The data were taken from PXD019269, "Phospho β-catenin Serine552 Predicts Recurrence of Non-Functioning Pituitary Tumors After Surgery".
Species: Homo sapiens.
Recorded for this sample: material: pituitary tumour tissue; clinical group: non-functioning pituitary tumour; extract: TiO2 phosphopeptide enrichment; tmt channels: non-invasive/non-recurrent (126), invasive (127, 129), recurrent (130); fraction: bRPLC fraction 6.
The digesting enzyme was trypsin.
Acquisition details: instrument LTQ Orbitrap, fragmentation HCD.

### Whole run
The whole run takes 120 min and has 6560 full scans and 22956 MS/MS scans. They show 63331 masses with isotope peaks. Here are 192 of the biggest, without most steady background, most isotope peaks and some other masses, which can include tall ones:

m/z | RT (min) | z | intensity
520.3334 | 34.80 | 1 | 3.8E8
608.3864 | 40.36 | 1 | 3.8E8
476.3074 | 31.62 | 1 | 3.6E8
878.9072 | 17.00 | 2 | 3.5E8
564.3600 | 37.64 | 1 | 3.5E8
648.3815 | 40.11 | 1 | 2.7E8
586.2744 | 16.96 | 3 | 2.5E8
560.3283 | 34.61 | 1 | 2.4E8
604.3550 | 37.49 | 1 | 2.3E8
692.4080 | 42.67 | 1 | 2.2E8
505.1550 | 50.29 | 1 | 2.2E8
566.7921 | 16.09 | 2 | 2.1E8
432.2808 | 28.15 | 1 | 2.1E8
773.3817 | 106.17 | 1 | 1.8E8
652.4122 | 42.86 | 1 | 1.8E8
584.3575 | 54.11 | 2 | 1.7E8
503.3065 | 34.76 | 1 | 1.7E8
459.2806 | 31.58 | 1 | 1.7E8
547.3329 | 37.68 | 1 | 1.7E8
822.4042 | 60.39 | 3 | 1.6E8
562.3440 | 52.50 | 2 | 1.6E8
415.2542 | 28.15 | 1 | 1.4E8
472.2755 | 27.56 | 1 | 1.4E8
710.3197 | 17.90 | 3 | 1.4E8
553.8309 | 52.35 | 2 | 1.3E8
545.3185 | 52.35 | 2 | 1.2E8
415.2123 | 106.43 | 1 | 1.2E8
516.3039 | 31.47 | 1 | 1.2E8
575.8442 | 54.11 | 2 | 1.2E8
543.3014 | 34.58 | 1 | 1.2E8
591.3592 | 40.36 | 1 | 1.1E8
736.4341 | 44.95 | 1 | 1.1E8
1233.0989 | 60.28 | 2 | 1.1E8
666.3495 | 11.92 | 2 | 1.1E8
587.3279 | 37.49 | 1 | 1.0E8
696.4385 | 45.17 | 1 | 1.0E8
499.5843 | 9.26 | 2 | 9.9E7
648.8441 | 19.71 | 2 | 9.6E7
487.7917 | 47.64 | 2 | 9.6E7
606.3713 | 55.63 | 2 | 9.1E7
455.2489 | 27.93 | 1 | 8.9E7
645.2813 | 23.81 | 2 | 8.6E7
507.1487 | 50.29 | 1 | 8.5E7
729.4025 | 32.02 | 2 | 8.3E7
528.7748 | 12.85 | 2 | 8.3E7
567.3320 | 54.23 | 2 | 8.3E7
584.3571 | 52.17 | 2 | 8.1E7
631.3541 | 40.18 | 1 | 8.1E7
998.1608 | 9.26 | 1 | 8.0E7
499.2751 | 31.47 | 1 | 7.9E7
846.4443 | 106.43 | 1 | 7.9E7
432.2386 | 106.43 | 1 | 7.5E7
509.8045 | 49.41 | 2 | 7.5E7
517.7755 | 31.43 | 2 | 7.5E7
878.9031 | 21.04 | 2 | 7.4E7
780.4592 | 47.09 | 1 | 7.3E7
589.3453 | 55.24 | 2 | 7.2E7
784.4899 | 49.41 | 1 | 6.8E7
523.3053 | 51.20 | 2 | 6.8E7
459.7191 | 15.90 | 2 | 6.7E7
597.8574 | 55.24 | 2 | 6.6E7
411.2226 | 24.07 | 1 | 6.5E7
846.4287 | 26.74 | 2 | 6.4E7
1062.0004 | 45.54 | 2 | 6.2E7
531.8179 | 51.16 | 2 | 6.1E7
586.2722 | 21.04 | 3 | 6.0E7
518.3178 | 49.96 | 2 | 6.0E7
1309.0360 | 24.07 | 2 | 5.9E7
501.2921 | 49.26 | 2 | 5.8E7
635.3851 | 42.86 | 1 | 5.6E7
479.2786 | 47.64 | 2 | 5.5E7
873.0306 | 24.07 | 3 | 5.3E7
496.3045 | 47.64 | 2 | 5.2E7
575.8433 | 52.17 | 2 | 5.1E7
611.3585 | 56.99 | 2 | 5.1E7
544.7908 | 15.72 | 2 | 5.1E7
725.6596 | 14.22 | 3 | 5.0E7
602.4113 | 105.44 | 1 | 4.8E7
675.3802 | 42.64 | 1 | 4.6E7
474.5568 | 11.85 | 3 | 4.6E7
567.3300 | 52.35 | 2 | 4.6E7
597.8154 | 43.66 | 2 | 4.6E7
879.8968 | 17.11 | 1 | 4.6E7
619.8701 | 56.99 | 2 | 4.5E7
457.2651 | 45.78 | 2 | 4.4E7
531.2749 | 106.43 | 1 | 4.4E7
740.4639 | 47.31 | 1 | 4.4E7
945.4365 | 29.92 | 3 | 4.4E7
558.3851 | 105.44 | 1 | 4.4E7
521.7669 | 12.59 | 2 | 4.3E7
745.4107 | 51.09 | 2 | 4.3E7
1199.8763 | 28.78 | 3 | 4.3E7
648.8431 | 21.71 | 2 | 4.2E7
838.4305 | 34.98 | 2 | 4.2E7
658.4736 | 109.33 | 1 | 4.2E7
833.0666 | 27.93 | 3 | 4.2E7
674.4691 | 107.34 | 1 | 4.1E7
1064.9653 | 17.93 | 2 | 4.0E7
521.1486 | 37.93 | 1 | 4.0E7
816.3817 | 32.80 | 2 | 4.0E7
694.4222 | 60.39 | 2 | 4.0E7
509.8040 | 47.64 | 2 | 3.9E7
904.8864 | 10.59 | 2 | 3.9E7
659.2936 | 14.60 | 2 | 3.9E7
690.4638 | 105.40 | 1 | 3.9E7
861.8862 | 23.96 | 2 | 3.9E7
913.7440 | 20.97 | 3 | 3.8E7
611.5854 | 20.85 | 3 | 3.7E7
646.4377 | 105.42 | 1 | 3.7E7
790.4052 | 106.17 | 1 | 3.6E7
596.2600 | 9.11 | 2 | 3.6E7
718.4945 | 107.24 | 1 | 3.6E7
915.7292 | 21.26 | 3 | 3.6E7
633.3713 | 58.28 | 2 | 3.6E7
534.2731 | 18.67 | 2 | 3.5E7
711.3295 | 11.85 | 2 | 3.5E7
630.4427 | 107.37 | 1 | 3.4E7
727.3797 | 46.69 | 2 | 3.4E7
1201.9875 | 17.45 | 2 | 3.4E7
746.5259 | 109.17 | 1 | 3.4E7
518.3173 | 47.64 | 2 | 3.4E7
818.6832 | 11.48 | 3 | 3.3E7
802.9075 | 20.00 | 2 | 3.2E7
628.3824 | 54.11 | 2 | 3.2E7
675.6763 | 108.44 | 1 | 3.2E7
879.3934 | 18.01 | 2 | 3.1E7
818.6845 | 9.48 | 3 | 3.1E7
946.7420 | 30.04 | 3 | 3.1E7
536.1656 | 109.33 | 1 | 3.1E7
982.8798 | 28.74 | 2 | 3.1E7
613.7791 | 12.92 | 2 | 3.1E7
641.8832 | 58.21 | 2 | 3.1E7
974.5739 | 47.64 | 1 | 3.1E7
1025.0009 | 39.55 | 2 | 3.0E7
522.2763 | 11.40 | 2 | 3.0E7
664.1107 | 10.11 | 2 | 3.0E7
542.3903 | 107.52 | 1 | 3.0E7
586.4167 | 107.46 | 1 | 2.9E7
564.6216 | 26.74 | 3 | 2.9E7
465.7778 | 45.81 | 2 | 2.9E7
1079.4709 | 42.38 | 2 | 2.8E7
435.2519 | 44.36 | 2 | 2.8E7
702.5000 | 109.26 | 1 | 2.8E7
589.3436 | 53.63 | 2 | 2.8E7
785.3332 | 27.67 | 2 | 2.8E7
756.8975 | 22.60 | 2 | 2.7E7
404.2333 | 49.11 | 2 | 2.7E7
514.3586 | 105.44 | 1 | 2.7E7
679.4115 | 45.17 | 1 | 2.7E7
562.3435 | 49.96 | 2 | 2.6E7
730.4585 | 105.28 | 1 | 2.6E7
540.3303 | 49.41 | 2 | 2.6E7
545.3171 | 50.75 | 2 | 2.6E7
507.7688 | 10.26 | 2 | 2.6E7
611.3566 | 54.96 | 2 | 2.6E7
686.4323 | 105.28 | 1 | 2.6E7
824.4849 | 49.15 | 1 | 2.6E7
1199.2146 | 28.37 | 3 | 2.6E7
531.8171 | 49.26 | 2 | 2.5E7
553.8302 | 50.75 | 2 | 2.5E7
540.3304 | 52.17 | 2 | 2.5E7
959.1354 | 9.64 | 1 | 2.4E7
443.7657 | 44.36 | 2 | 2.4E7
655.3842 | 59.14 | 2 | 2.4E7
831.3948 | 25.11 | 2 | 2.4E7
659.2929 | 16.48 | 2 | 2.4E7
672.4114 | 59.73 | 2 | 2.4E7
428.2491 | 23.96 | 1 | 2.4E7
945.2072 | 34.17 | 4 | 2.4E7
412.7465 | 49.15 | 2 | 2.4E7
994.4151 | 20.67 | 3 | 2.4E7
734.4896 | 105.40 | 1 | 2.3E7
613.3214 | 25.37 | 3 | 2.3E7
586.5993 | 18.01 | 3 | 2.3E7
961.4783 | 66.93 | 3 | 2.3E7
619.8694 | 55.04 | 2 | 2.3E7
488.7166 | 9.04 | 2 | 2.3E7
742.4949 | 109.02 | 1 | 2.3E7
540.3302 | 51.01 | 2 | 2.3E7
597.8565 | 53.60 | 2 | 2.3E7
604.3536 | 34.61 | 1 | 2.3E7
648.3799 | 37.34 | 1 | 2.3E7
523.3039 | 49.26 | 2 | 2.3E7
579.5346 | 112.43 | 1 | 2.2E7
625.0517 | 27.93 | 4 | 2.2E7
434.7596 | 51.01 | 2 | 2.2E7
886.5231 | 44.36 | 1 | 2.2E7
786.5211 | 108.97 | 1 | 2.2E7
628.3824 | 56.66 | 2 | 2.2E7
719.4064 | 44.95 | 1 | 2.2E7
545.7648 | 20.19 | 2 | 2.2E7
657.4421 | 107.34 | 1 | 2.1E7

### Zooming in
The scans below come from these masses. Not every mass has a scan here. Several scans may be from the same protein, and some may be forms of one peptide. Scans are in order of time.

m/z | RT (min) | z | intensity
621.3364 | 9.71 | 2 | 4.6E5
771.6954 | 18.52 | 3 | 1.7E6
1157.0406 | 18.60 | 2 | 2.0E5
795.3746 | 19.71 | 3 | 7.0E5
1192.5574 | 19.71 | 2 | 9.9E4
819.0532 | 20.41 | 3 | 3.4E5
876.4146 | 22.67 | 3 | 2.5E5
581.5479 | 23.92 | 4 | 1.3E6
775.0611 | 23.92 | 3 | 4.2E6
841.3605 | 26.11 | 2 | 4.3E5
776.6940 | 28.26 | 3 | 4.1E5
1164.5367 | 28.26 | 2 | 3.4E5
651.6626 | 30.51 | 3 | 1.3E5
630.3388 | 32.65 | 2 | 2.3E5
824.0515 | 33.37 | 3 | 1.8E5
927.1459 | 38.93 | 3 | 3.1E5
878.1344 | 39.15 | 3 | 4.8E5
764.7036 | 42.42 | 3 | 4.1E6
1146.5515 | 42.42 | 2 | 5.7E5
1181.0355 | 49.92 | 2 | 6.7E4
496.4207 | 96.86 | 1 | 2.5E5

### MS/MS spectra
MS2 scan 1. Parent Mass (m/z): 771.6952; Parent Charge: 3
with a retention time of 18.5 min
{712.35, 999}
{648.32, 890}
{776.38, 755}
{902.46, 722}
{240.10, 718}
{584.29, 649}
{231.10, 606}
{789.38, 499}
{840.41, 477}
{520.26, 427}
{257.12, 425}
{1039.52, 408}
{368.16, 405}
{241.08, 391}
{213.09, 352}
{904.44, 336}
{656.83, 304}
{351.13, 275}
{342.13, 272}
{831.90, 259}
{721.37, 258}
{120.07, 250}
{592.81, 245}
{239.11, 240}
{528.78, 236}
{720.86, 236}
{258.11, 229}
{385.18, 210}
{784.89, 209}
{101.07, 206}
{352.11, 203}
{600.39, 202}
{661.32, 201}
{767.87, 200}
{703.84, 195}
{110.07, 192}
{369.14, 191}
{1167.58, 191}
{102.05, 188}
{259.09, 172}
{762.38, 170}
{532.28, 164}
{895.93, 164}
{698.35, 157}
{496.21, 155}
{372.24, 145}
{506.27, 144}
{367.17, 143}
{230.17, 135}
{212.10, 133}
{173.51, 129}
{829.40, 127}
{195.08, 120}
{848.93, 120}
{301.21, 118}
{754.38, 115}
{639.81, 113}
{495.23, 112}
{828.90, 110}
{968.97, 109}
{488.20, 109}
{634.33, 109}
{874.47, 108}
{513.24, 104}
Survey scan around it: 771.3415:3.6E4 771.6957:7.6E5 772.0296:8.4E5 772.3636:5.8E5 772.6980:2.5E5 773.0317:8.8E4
Likeliest peptide: (+229.16)-AAC(+57.02)EQLHQQQQQQQEET - 99%
From: Transcriptional activator protein Pur-alpha (PURA, Q00577)
Matched peaks:
712.35,b10^2+
648.32,b9^2+
776.38,b11^2+
902.46,b6
240.10,internal EQ-H2O
584.29,b8^2+
231.10,y2-H2O
789.38,b5
840.41,b12^2+
520.26,b7^2+
257.12,internal QQ
1039.52,b7
241.08,internal EE-H2O
904.44,b13^2+
831.90,b12-NH3^2+
120.07,y1
258.11,internal EQ
385.18,internal QQQ
101.07,Imm-Q
661.32,b4
767.87,b11-NH3^2+
703.84,b10-NH3^2+
110.07,Imm-H
1167.58,b8
102.05,y1-H2O
259.09,internal EE
532.28,b3
895.93,b13-NH3^2+
372.24,b2
230.17,cleaved tag
301.21,b1
639.81,b9-NH3^2+
488.20,y4-H2O
874.47,a6
513.24,internal QQQQ

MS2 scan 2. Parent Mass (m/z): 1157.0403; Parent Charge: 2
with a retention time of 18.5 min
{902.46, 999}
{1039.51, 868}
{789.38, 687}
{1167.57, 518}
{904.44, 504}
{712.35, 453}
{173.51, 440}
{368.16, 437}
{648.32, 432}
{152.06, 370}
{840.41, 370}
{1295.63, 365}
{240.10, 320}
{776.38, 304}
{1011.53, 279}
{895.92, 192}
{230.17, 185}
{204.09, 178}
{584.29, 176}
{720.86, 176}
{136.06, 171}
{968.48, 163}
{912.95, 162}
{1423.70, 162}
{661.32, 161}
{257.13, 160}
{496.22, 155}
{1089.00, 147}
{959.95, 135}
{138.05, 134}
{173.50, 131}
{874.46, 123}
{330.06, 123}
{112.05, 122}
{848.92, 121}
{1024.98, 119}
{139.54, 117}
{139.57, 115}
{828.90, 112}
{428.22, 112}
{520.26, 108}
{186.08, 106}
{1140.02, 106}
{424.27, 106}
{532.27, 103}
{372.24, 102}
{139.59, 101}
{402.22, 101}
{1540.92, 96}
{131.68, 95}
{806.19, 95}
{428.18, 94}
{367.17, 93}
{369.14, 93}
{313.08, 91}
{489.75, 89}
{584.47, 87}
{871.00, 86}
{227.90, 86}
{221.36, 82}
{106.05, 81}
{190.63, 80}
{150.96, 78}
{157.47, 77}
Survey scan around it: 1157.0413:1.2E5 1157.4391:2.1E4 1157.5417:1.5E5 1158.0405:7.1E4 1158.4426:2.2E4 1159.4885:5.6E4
The same neutral mass as scan 1, at another charge and at about the same time. Shared peaks include that scan's b7, b8, b8^2+, b9^2+, b10^2+, b11^2+, b12^2+ and b13^2+.
Likeliest peptide: (+229.16)-AAC(+57.02)EQLHQQQQQQQEET - 99%
From: Transcriptional activator protein Pur-alpha (PURA, Q00577)
Matched peaks:
902.46,b6
1039.51,b7
789.38,b5
1167.57,b8
904.44,b13^2+
712.35,b10^2+
648.32,b9^2+
840.41,b12^2+
1295.63,b9
776.38,b11^2+
1011.53,a7
895.92,b13-NH3^2+
230.17,cleaved tag
584.29,b8^2+
968.48,b14^2+
1423.70,b10
661.32,b4
257.13,internal QQ
1089.00,b16-NH3^2+
959.95,b14-NH3^2+
874.46,a6
532.27,b3
372.24,b2

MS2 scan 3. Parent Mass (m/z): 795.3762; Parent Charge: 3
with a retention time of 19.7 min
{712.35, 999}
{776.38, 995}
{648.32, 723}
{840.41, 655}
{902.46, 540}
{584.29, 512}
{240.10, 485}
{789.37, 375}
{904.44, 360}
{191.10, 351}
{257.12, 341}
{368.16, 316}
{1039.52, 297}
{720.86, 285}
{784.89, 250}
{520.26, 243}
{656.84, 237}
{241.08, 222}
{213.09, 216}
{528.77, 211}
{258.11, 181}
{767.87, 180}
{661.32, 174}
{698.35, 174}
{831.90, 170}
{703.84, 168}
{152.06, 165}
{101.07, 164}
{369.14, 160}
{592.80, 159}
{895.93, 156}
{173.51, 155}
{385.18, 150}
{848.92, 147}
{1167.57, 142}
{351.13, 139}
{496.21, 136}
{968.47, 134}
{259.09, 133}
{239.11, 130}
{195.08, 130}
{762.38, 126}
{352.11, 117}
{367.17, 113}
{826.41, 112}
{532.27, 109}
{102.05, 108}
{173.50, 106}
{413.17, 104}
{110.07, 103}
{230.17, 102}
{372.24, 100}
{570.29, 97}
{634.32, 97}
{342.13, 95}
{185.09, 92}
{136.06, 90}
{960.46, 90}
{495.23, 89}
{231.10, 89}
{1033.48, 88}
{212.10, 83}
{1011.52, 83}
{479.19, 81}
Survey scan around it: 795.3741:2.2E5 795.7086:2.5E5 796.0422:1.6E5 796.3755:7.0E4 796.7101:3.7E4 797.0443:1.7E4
Against scan 2, this peptide measures about 71.04 Da heavier. Recurring here: scan 2's b8, b8^2+, b9^2+, b10^2+, b11^2+, b12^2+, b13^2+ and b14^2+.
Likeliest peptide: (+229.16)-AAC(+57.02)EQLHQQQQQQQEETA - 99%
From: Transcriptional activator protein Pur-alpha (PURA, Q00577)
Matched peaks:
712.35,b10^2+
776.38,b11^2+
648.32,b9^2+
840.41,b12^2+
902.46,b6
584.29,b8^2+
240.10,internal EQ-H2O
789.37,b5
904.44,b13^2+
191.10,y2
257.12,internal QQ
1039.52,b7
520.26,b7^2+
241.08,internal EE-H2O
213.09,internal ET-H2O
258.11,internal EQ
767.87,b11-NH3^2+
661.32,b4
831.90,b12-NH3^2+
703.84,b10-NH3^2+
101.07,Imm-Q
895.93,b13-NH3^2+
385.18,internal QQQ
1167.57,b8
968.47,b14^2+
259.09,internal EE
532.27,b3
102.05,Imm-E
110.07,Imm-H
230.17,cleaved tag
372.24,b2
231.10,internal ET
1011.52,a7

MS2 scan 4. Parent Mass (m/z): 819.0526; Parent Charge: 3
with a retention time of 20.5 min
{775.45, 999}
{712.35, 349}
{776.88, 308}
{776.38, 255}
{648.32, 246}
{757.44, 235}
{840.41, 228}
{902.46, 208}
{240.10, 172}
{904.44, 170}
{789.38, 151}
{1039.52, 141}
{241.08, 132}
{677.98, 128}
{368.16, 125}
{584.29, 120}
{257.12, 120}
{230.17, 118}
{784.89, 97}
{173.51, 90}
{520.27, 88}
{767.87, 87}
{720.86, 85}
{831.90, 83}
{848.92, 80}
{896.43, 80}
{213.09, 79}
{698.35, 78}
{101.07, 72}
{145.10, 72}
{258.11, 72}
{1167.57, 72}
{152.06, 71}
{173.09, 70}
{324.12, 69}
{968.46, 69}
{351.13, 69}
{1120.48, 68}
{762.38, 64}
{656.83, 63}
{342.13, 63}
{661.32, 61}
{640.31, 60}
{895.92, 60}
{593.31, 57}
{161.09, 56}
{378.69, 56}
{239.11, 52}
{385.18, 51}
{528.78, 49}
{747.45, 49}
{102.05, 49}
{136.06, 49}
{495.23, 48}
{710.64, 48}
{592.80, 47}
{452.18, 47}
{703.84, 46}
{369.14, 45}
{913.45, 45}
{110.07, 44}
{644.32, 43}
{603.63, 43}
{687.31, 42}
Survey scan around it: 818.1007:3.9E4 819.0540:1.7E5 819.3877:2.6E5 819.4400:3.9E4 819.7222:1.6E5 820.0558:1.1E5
Against scan 3, this peptide measures about 71.03 Da heavier. Shared peaks include that scan's b8, b8^2+, b9^2+, b10^2+, b11^2+, b12^2+, b13^2+ and b14^2+.
Likeliest peptide: (+229.16)-AAC(+57.02)EQLHQQQQQQQEETAA - 99%
From: Transcriptional activator protein Pur-alpha (PURA, Q00577)
Matched peaks:
712.35,b10^2+
776.88,b11^2+ iso1
776.38,b11^2+
648.32,b9^2+
840.41,b12^2+
902.46,b6
904.44,b13^2+
789.38,b5
1039.52,b7
584.29,b8^2+
230.17,cleaved tag
520.27,b7^2+
767.87,b11-NH3^2+
831.90,b12-NH3^2+
896.43,b13-NH3^2+ iso1
101.07,Imm-Q
1167.57,b8
968.46,b14^2+
661.32,b4
895.92,b13-NH3^2+
161.09,y2
385.18,internal QQQ
102.05,Imm-E
703.84,b10-NH3^2+
110.07,Imm-H

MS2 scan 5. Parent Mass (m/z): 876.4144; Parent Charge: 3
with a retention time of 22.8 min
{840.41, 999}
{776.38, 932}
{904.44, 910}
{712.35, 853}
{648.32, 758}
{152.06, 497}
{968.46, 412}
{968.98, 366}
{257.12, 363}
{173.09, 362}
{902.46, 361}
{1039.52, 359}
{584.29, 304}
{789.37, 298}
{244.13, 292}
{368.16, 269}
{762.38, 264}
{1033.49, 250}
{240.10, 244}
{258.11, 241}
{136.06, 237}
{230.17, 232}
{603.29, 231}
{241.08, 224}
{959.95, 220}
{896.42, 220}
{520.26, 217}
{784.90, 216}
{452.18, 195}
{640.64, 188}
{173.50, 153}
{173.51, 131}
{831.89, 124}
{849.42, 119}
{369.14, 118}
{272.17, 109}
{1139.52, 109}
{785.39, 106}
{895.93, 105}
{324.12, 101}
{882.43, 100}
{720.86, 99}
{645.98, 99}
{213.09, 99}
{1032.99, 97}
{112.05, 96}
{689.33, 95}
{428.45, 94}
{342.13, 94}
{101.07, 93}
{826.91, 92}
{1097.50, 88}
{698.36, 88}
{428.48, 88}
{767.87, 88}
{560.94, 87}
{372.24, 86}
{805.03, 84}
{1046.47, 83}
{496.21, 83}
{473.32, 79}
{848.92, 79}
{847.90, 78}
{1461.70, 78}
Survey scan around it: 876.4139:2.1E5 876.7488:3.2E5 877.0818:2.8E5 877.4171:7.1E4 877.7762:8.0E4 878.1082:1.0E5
Relative to scan 4, the neutral mass is about 172.09 Da heavier. Recurring here: scan 4's b7^2+, b8^2+, b9^2+, b10^2+, b11^2+, b12^2+, b13^2+ and b14^2+.
Likeliest peptide: (+229.16)-AAC(+57.02)EQLHQQQQQQQEETAAAT - 99%
From: Transcriptional activator protein Pur-alpha (PURA, Q00577)
Matched peaks:
840.41,b12^2+
776.38,b11^2+
904.44,b13^2+
712.35,b10^2+
648.32,b9^2+
968.46,b14^2+
257.12,internal QQ
173.09,y2-H2O
902.46,b6
1039.52,b7
584.29,b8^2+
789.37,b5
244.13,y3-H2O
240.10,internal EQ-H2O
258.11,internal EQ
230.17,cleaved tag
959.95,b14-NH3^2+
896.42,b13-NH3^2+ iso1
520.26,b7^2+
831.89,b12-NH3^2+
1139.52,b17-NH3^2+
895.93,b13-NH3^2+
1032.99,b15^2+
101.07,Imm-Q
1097.50,b16^2+
767.87,b11-NH3^2+
372.24,b2

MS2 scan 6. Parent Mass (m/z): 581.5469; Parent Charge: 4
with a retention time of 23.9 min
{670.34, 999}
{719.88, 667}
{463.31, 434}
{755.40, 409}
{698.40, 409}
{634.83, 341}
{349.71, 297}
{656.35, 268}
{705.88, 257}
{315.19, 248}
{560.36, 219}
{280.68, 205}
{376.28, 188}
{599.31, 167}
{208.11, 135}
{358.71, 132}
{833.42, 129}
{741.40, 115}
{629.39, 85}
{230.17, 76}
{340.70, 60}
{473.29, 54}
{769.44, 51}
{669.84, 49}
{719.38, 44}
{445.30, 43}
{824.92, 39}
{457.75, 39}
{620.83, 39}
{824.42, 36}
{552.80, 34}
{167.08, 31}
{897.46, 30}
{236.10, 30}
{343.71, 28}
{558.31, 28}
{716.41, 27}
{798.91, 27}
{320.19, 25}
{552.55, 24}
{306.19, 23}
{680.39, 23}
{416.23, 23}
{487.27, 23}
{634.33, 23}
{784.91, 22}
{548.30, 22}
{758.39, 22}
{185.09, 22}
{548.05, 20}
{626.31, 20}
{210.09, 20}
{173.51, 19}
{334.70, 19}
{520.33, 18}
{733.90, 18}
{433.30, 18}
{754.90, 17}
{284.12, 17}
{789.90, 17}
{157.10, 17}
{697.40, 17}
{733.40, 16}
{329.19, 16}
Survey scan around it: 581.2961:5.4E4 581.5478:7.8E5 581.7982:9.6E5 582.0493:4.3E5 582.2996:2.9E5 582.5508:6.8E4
Likeliest peptide: (+229.16)-GEAAAERPGEAAVASS(+79.97)PSK(+229.16) - 98%
From: Myristoylated alanine-rich C-kinase substrate (MARCKS, P29966)
Matched peaks:
670.34,b12^2+
719.88,b13^2+
463.31,y2
755.40,b14^2+
634.83,b11^2+
315.19,y4-H3PO4^2+
560.36,y3
280.68,y3^2+
376.28,y1
599.31,b10^2+
358.71,y5-H3PO4^2+
833.42,b16-H3PO4^2+
629.39,y4-H3PO4
230.17,cleaved tag
445.30,y2-H2O
457.75,b7^2+
167.08,internal PS-H2O
897.46,b7-NH3
558.31,b4
716.41,y5-H3PO4
798.91,b15^2+
416.23,b2
487.27,b3
758.39,b6
185.09,internal PS
626.31,b11-NH3^2+
284.12,internal PGE
789.90,b15-H2O^2+
157.10,internal PS-CO

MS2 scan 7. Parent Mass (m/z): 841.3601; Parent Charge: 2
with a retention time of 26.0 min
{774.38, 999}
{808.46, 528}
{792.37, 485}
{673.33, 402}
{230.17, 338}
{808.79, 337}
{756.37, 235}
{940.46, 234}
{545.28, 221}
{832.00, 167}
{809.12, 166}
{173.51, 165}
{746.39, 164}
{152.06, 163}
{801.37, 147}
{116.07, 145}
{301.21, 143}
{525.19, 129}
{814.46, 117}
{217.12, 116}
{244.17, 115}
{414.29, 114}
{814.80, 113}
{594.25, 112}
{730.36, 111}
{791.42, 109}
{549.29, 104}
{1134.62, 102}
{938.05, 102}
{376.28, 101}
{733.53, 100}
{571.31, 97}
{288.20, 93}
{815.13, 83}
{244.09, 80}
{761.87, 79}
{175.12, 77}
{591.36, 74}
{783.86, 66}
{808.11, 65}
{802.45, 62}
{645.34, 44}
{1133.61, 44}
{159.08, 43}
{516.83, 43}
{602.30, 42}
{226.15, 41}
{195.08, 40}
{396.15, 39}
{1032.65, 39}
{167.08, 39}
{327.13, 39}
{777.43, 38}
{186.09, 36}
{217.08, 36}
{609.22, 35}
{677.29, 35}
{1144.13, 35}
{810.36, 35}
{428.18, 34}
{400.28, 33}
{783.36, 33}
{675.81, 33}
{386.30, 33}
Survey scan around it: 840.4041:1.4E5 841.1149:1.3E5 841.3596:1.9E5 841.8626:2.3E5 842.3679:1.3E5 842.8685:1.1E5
Likeliest peptide: (+229.16)-AEDGATPS(+79.97)PSNETP - 90%; alternatively (+229.16)-AEDGATPSPS(+79.97)NETP - 5%
Same sequence; the site is what is uncertain.
From: Myristoylated alanine-rich C-kinase substrate (MARCKS, P29966)
Matched peaks (best match):
774.38,b6
792.37,prec-H3PO4^2+
673.33,b5
230.17,cleaved tag
756.37,b6-H2O
940.46,b8-H3PO4
545.28,b3
746.39,a6
116.07,y1
301.21,b1
217.12,y2
244.09,internal DGA
645.34,a5
602.30,b4
810.36,y8-H3PO4
428.18,internal PSNE

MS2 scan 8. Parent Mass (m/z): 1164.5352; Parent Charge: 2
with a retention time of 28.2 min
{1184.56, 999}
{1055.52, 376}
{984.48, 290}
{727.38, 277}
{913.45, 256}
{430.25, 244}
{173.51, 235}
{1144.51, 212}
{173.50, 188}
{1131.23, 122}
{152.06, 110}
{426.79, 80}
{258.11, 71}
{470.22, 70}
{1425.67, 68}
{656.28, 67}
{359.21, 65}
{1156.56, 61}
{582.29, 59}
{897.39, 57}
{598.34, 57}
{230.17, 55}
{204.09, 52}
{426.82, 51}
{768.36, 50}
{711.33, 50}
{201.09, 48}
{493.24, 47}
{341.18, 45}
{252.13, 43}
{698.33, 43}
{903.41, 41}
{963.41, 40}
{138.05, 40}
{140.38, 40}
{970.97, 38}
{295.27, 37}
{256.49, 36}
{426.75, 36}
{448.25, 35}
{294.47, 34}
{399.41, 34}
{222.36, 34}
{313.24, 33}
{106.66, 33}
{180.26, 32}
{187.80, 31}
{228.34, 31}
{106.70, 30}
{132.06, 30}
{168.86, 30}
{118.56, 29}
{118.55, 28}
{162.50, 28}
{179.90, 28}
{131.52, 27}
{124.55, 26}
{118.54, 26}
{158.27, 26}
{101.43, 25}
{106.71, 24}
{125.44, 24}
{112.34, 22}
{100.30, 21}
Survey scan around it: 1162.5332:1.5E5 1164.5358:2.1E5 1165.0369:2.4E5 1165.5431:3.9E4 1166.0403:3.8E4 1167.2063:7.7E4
Likeliest peptide: (+229.16)-EAPAEGEAAEPGSPTAAEGEAAS - 90%
From: Myristoylated alanine-rich C-kinase substrate (MARCKS, P29966)
Matched peaks:
1184.56,b10
1055.52,b9
984.48,b8
727.38,b5
913.45,b7
430.25,b2
1144.51,y13
258.11,internal AEG
470.22,internal PTAAE
1425.67,b13
359.21,b1
1156.56,a10
598.34,b4
230.17,cleaved tag
201.09,internal AE
341.18,internal PTAA
903.41,y10

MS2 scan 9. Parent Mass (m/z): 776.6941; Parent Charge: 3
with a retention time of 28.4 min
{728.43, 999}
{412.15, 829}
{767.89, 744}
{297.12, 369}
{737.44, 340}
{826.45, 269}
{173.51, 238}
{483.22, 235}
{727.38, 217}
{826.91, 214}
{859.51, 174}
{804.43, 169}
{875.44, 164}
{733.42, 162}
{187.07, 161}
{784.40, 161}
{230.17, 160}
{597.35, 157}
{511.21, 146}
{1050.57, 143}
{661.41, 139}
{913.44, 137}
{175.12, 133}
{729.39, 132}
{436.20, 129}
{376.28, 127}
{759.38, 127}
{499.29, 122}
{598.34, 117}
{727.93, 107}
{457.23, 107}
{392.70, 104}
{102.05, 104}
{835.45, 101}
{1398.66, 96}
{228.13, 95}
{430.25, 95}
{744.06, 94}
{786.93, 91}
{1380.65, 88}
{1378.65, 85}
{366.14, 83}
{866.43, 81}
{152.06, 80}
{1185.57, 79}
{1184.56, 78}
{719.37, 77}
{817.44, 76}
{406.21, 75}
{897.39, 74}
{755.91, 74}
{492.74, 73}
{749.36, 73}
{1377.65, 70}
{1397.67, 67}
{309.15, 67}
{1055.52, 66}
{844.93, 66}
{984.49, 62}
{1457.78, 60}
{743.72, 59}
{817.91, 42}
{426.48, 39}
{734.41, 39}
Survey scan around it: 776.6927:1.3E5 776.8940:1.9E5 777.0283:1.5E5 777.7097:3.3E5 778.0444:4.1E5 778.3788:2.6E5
Same neutral mass as scan 8, in a different charge state and at about the same time. Shared peaks include that scan's b2, b4, b5, b7, b8, b9 and b10.
Likeliest peptide: (+229.16)-EAPAEGEAAEPGSPTAAEGEAAS - 90%
From: Myristoylated alanine-rich C-kinase substrate (MARCKS, P29966)
Matched peaks:
727.38,b5
784.40,b6
230.17,cleaved tag
913.44,b7
598.34,b4
102.05,Imm-E
430.25,b2
1185.57,b10 iso1
1184.56,b10
1055.52,b9
984.49,b8

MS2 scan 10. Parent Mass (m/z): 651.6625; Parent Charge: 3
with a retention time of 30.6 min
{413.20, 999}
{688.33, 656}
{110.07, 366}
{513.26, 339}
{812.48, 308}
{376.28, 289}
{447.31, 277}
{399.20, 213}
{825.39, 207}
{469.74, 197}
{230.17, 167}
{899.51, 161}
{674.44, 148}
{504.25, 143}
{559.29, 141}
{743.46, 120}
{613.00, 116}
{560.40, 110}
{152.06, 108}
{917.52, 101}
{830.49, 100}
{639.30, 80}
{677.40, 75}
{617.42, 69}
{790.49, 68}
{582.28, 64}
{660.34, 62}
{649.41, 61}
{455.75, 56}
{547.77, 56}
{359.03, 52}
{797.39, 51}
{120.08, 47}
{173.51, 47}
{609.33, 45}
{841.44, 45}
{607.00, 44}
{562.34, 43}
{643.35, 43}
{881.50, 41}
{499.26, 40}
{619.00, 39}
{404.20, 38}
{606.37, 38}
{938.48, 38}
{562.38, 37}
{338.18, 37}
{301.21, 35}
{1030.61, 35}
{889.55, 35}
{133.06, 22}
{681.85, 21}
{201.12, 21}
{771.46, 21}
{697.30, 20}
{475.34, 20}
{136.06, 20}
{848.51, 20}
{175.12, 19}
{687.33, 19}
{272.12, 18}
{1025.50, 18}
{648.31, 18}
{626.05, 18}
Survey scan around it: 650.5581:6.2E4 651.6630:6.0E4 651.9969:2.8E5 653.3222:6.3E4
Likeliest peptide: (+229.16)-AEEEHLSSS(+79.97)GGLAK(+229.16) - 55%; alternatively (+229.16)-AEEEHLSS(+79.97)SGGLAK(+229.16) - 25%; alternatively (+229.16)-AEEEHLS(+79.97)SSGGLAK(+229.16) - 20%
Same sequence; the site is what is uncertain.
From: Rho GTPase-activating protein 29 (ARHGAP29, Q52LW3)
Matched peaks (best match):
413.20,b5^2+
688.33,b4
110.07,Imm-H
513.26,b7^2+
376.28,y1
447.31,y2
825.39,b5
469.74,b6^2+
230.17,cleaved tag
674.44,y5
504.25,b7-H2O^2+
559.29,b3
743.46,y6-H3PO4
560.40,y3
917.52,y8-H3PO4
830.49,y7-H3PO4
617.42,y4
660.34,a4
547.77,b8-H2O^2+
797.39,a5
841.44,y6
619.00,prec-H3PO4^3+
404.20,b5-H2O^2+
938.48,b6
338.18,internal HLS
301.21,b1
1030.61,y9-H3PO4
201.12,internal LS
697.30,b11^2+
1025.50,b7
648.31,b11-H3PO4^2+

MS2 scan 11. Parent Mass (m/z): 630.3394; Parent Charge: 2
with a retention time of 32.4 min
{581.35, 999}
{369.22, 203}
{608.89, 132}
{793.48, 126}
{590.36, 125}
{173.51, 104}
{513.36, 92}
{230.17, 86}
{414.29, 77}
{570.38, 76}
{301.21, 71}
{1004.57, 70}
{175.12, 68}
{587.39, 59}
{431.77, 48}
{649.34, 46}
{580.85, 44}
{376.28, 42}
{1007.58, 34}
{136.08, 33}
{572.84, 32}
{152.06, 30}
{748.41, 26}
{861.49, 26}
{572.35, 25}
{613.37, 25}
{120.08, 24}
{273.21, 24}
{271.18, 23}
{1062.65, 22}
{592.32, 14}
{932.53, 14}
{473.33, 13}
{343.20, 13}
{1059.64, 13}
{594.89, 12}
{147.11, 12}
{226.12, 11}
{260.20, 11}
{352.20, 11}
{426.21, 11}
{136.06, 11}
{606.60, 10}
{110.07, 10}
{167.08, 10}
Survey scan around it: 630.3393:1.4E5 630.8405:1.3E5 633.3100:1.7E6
Likeliest peptide: (+229.16)-ALVGPGS(+79.97)PPR - 99%
From: Voltage-gated inwardly rectifying potassium channel KCNH2 (KCNH2, Q12809)
Matched peaks:
581.35,prec-H3PO4^2+
369.22,y3
793.48,b7-H3PO4
513.36,b3
230.17,cleaved tag
414.29,b2
570.38,b4
301.21,b1
175.12,y1
649.34,y7-H3PO4
748.41,y8-H3PO4
861.49,y9-H3PO4
273.21,a1
592.32,y6-H3PO4
352.20,y3-NH3

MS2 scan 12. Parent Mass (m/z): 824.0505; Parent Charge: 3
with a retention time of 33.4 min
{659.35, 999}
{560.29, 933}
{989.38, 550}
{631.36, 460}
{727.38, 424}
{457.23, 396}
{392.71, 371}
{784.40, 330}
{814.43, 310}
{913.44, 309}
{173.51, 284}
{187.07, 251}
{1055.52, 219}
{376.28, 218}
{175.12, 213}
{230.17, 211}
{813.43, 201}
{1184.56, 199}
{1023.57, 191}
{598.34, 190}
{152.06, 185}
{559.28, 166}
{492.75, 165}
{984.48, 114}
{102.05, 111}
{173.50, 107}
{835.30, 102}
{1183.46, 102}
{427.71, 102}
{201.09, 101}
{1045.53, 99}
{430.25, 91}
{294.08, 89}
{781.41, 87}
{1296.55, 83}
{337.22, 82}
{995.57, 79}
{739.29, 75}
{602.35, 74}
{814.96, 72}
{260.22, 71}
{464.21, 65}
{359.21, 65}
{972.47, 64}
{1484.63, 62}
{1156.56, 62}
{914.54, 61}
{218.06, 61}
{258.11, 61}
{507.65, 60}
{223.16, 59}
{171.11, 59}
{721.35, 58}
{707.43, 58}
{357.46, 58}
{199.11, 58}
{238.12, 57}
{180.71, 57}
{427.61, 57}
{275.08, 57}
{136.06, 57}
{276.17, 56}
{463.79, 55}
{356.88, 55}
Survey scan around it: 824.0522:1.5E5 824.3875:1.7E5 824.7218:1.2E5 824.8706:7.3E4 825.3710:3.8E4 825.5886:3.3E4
Relative to scan 9, the neutral mass is about 142.07 Da heavier. Shared peaks include scan 9's b2, b4, b5, b6, b7, b8, b9 and b10.
Likeliest peptide: (+229.16)-EAPAEGEAAEPGSPTAAEGEAASAA - 90%
From: Myristoylated alanine-rich C-kinase substrate (MARCKS, P29966)
Matched peaks:
727.38,b5
784.40,b6
913.44,b7
1055.52,b9
230.17,cleaved tag
1184.56,b10
598.34,b4
984.48,b8
102.05,Imm-E
430.25,b2
359.21,b1
1156.56,a10

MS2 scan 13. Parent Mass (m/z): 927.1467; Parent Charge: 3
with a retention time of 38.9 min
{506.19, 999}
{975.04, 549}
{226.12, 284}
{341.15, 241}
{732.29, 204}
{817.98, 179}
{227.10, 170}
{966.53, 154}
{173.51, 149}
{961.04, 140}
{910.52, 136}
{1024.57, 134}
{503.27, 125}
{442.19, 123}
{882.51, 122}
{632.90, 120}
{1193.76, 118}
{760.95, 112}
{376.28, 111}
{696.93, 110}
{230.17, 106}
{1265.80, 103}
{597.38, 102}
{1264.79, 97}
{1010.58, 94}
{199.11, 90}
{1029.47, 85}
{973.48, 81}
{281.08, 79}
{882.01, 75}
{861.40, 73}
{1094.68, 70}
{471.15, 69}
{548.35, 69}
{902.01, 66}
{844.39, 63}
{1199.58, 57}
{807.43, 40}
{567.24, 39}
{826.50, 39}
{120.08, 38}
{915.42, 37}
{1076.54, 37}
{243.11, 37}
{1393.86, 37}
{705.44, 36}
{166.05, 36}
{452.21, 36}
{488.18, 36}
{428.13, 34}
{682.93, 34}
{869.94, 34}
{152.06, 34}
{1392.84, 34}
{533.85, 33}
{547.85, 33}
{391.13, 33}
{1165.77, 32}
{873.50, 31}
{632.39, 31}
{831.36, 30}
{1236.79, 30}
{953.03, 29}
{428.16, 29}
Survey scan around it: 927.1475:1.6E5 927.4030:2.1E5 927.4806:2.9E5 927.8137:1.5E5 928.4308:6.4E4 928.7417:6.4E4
Likeliest peptide: (+229.16)-VLRPQVTAVAQQNQGEVPEPQDM(+15.99) - 99%
From: Cytoplasmic dynein 1 heavy chain 1 (DYNC1H1, Q14204)
Matched peaks:
506.19,y4
975.04,b16^2+
226.12,internal PQ
341.15,internal PQD
732.29,y6
817.98,b13^2+
227.10,internal PE
966.53,b16-NH3^2+
910.52,b15^2+
1024.57,b17^2+
442.19,y4-CH4SO
882.51,b14^2+ iso1
632.90,b10^2+
1193.76,b9
760.95,b12^2+
696.93,b11^2+
230.17,cleaved tag
1265.80,b10 iso1
597.38,b9^2+
1264.79,b10
199.11,internal PE-CO
281.08,y2
882.01,b14^2+
1094.68,b8
902.01,b15-NH3^2+
567.24,internal PEPQD
243.11,internal QN
1393.86,b11 iso1
166.05,y1
452.21,internal PEPQ
488.18,y4-H2O
1392.84,b11
547.85,b8^2+
391.13,y3-H2O
873.50,b14-NH3^2+
831.36,y7

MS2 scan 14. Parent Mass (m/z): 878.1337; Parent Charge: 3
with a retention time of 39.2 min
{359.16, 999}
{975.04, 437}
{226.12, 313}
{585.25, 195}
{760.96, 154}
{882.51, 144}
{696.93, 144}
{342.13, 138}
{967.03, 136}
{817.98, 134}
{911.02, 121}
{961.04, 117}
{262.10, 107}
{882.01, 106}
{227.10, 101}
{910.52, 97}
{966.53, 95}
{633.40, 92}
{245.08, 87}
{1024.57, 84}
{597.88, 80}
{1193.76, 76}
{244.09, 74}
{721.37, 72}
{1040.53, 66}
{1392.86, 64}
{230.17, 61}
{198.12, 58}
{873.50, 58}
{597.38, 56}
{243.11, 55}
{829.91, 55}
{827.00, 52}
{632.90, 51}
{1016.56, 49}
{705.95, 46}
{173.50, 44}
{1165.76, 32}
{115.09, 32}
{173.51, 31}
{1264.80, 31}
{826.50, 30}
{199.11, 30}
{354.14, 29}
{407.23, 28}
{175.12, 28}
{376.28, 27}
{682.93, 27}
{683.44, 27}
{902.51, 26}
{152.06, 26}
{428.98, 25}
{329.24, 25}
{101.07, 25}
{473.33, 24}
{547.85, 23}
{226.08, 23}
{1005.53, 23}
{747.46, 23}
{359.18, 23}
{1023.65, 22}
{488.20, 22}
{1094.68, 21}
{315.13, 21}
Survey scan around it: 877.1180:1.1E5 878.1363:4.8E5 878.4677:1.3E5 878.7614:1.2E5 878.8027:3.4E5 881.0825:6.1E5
Relative to scan 13, the neutral mass is about 147.04 Da lighter. The peaks in common include scan 13's b11, b11^2+, b12^2+, b13^2+, b14^2+, b15^2+, b16^2+ and b17^2+. Shifted by that mass: scan 13's y4 to 359.16 (y3 here), y6 to 585.25 (y5 here).
Likeliest peptide: (+229.16)-VLRPQVTAVAQQNQGEVPEPQD - 99%
From: Cytoplasmic dynein 1 heavy chain 1 (DYNC1H1, Q14204)
Matched peaks:
359.16,y3
975.04,b16^2+
226.12,internal PQ
585.25,y5
760.96,b12^2+
882.51,b14^2+ iso1
696.93,b11^2+
342.13,y3-NH3
967.03,b16-NH3^2+ iso1
817.98,b13^2+
911.02,b15^2+ iso1
262.10,y2
882.01,b14^2+
227.10,internal PE
910.52,b15^2+
966.53,b16-NH3^2+
245.08,y2-NH3
1024.57,b17^2+
597.88,b9^2+ iso1
1193.76,b9
244.09,y2-H2O
1392.86,b11
230.17,cleaved tag
198.12,internal PQ-CO
873.50,b14-NH3^2+
597.38,b9^2+
243.11,internal QN
632.90,b10^2+
1165.76,a9
1264.80,b10
199.11,internal PE-CO
329.24,b1
101.07,Imm-Q
547.85,b8^2+
1023.65,b7
488.20,y4
1094.68,b8
315.13,internal QGE

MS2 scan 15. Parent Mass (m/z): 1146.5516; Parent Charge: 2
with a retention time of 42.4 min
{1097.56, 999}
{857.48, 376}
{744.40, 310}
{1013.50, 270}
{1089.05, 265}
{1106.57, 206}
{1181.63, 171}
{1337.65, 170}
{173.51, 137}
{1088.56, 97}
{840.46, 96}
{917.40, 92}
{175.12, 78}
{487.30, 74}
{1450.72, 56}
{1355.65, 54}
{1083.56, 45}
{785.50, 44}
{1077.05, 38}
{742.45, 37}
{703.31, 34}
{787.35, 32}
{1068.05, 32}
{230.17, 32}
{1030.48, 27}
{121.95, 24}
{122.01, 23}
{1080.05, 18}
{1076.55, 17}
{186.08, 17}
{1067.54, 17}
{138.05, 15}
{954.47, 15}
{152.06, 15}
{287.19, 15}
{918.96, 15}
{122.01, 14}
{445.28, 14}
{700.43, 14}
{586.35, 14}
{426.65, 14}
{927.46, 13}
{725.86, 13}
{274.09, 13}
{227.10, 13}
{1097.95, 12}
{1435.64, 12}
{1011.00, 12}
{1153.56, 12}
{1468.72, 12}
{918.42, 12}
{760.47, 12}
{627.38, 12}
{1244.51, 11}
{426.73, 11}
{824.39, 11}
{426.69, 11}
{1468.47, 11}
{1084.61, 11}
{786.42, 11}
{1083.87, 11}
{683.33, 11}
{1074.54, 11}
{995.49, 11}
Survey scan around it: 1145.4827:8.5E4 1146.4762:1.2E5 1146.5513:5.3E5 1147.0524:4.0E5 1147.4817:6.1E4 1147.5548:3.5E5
Likeliest peptide: (+229.16)-GWLRDPSAS(+79.97)PGDAGEQAIR - 95%
From: Vinculin (VCL, P18206)
Matched peaks:
1097.56,prec-H3PO4^2+
857.48,b5
744.40,y7
1013.50,y10
1181.63,b9-H3PO4
1337.65,y14-H3PO4
840.46,b5-NH3
175.12,y1
487.30,y4
1450.72,b12-H3PO4
742.45,b4
230.17,cleaved tag
954.47,y18-H3PO4^2+
287.19,b1
445.28,a2
586.35,b3
725.86,b12-H3PO4^2+
1153.56,y12-H3PO4
995.49,y10-H2O

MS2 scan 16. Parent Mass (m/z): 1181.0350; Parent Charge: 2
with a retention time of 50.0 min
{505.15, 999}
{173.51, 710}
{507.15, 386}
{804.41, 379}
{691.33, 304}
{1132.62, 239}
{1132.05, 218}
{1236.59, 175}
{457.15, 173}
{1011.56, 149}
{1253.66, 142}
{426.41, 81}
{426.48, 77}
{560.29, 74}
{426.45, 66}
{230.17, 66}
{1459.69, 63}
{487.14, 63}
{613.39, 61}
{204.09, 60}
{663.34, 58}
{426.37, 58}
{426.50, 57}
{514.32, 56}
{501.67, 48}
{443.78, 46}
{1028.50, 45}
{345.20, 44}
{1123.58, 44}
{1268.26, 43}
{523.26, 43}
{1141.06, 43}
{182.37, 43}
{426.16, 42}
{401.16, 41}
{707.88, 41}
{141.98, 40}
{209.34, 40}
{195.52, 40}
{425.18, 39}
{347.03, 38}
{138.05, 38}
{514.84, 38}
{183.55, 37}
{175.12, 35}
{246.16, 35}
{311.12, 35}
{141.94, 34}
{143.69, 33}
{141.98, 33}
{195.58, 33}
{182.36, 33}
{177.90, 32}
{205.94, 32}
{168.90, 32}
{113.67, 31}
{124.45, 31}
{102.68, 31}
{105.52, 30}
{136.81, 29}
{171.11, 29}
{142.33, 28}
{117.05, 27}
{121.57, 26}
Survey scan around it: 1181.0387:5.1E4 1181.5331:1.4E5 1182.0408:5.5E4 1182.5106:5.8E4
Likeliest peptide: (+229.16)-DTNMIPGS(+79.97)PGSTELEGGFSR - 90%
From: Voltage-gated inwardly rectifying potassium channel KCNH2 (KCNH2, Q12809)
Matched peaks:
804.41,b5
691.33,b4
1132.05,prec-H3PO4^2+
1236.59,y12
560.29,b3
230.17,cleaved tag
1459.69,y15-H3PO4
663.34,a4
345.20,b1
523.26,y5
175.12,y1

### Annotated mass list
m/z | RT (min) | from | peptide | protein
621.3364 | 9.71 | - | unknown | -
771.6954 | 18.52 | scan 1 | (+229.16)-AAC(+57.02)EQLHQQQQQQQEET | PURA
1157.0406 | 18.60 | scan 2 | (+229.16)-AAC(+57.02)EQLHQQQQQQQEET | PURA
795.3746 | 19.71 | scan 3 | (+229.16)-AAC(+57.02)EQLHQQQQQQQEETA | PURA
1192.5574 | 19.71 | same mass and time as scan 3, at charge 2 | (+229.16)-AAC(+57.02)EQLHQQQQQQQEETA | PURA
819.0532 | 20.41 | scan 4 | (+229.16)-AAC(+57.02)EQLHQQQQQQQEETAA | PURA
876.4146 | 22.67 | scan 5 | (+229.16)-AAC(+57.02)EQLHQQQQQQQEETAAAT | PURA
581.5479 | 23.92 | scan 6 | (+229.16)-GEAAAERPGEAAVASS(+79.97)PSK(+229.16) | MARCKS
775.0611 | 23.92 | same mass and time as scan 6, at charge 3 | (+229.16)-GEAAAERPGEAAVASS(+79.97)PSK(+229.16) | MARCKS
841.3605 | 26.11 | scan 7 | (+229.16)-AEDGATPS(+79.97)PSNETP (site uncertain) | MARCKS
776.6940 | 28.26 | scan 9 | (+229.16)-EAPAEGEAAEPGSPTAAEGEAAS | MARCKS
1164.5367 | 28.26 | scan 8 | (+229.16)-EAPAEGEAAEPGSPTAAEGEAAS | MARCKS
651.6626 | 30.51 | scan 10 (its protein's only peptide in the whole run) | (+229.16)-AEEEHLSSS(+79.97)GGLAK(+229.16) (site uncertain) | ARHGAP29 (rests on one peptide)
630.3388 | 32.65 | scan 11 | (+229.16)-ALVGPGS(+79.97)PPR | KCNH2
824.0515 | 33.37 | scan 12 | (+229.16)-EAPAEGEAAEPGSPTAAEGEAASAA | MARCKS
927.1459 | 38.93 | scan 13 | (+229.16)-VLRPQVTAVAQQNQGEVPEPQDM(+15.99) | DYNC1H1
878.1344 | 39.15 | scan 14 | (+229.16)-VLRPQVTAVAQQNQGEVPEPQD | DYNC1H1
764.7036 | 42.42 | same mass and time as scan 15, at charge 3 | (+229.16)-GWLRDPSAS(+79.97)PGDAGEQAIR | VCL
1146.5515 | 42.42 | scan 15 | (+229.16)-GWLRDPSAS(+79.97)PGDAGEQAIR | VCL
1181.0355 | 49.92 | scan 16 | (+229.16)-DTNMIPGS(+79.97)PGSTELEGGFSR | KCNH2
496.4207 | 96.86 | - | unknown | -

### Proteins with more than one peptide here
- Scans 1, 2, 3, 4 and 5: 4 peptides of Transcriptional activator protein Pur-alpha (PURA, Q00577). These scans cover residues 290-310 of its 322 residues.
- Scans 6, 7, 8, 9 and 12: 4 peptides of Myristoylated alanine-rich C-kinase substrate (MARCKS, P29966). These scans cover residues 12-30, 106-130 and 138-151 of its 332 residues.
- Scans 11 and 16: 2 peptides of Voltage-gated inwardly rectifying potassium channel KCNH2 (KCNH2, Q12809). These scans cover residues 233-242 and 864-883 of its 1159 residues.
- Scans 13 and 14: 2 peptides of Cytoplasmic dynein 1 heavy chain 1 (DYNC1H1, Q14204). These scans cover residues 483-505 of its 4646 residues.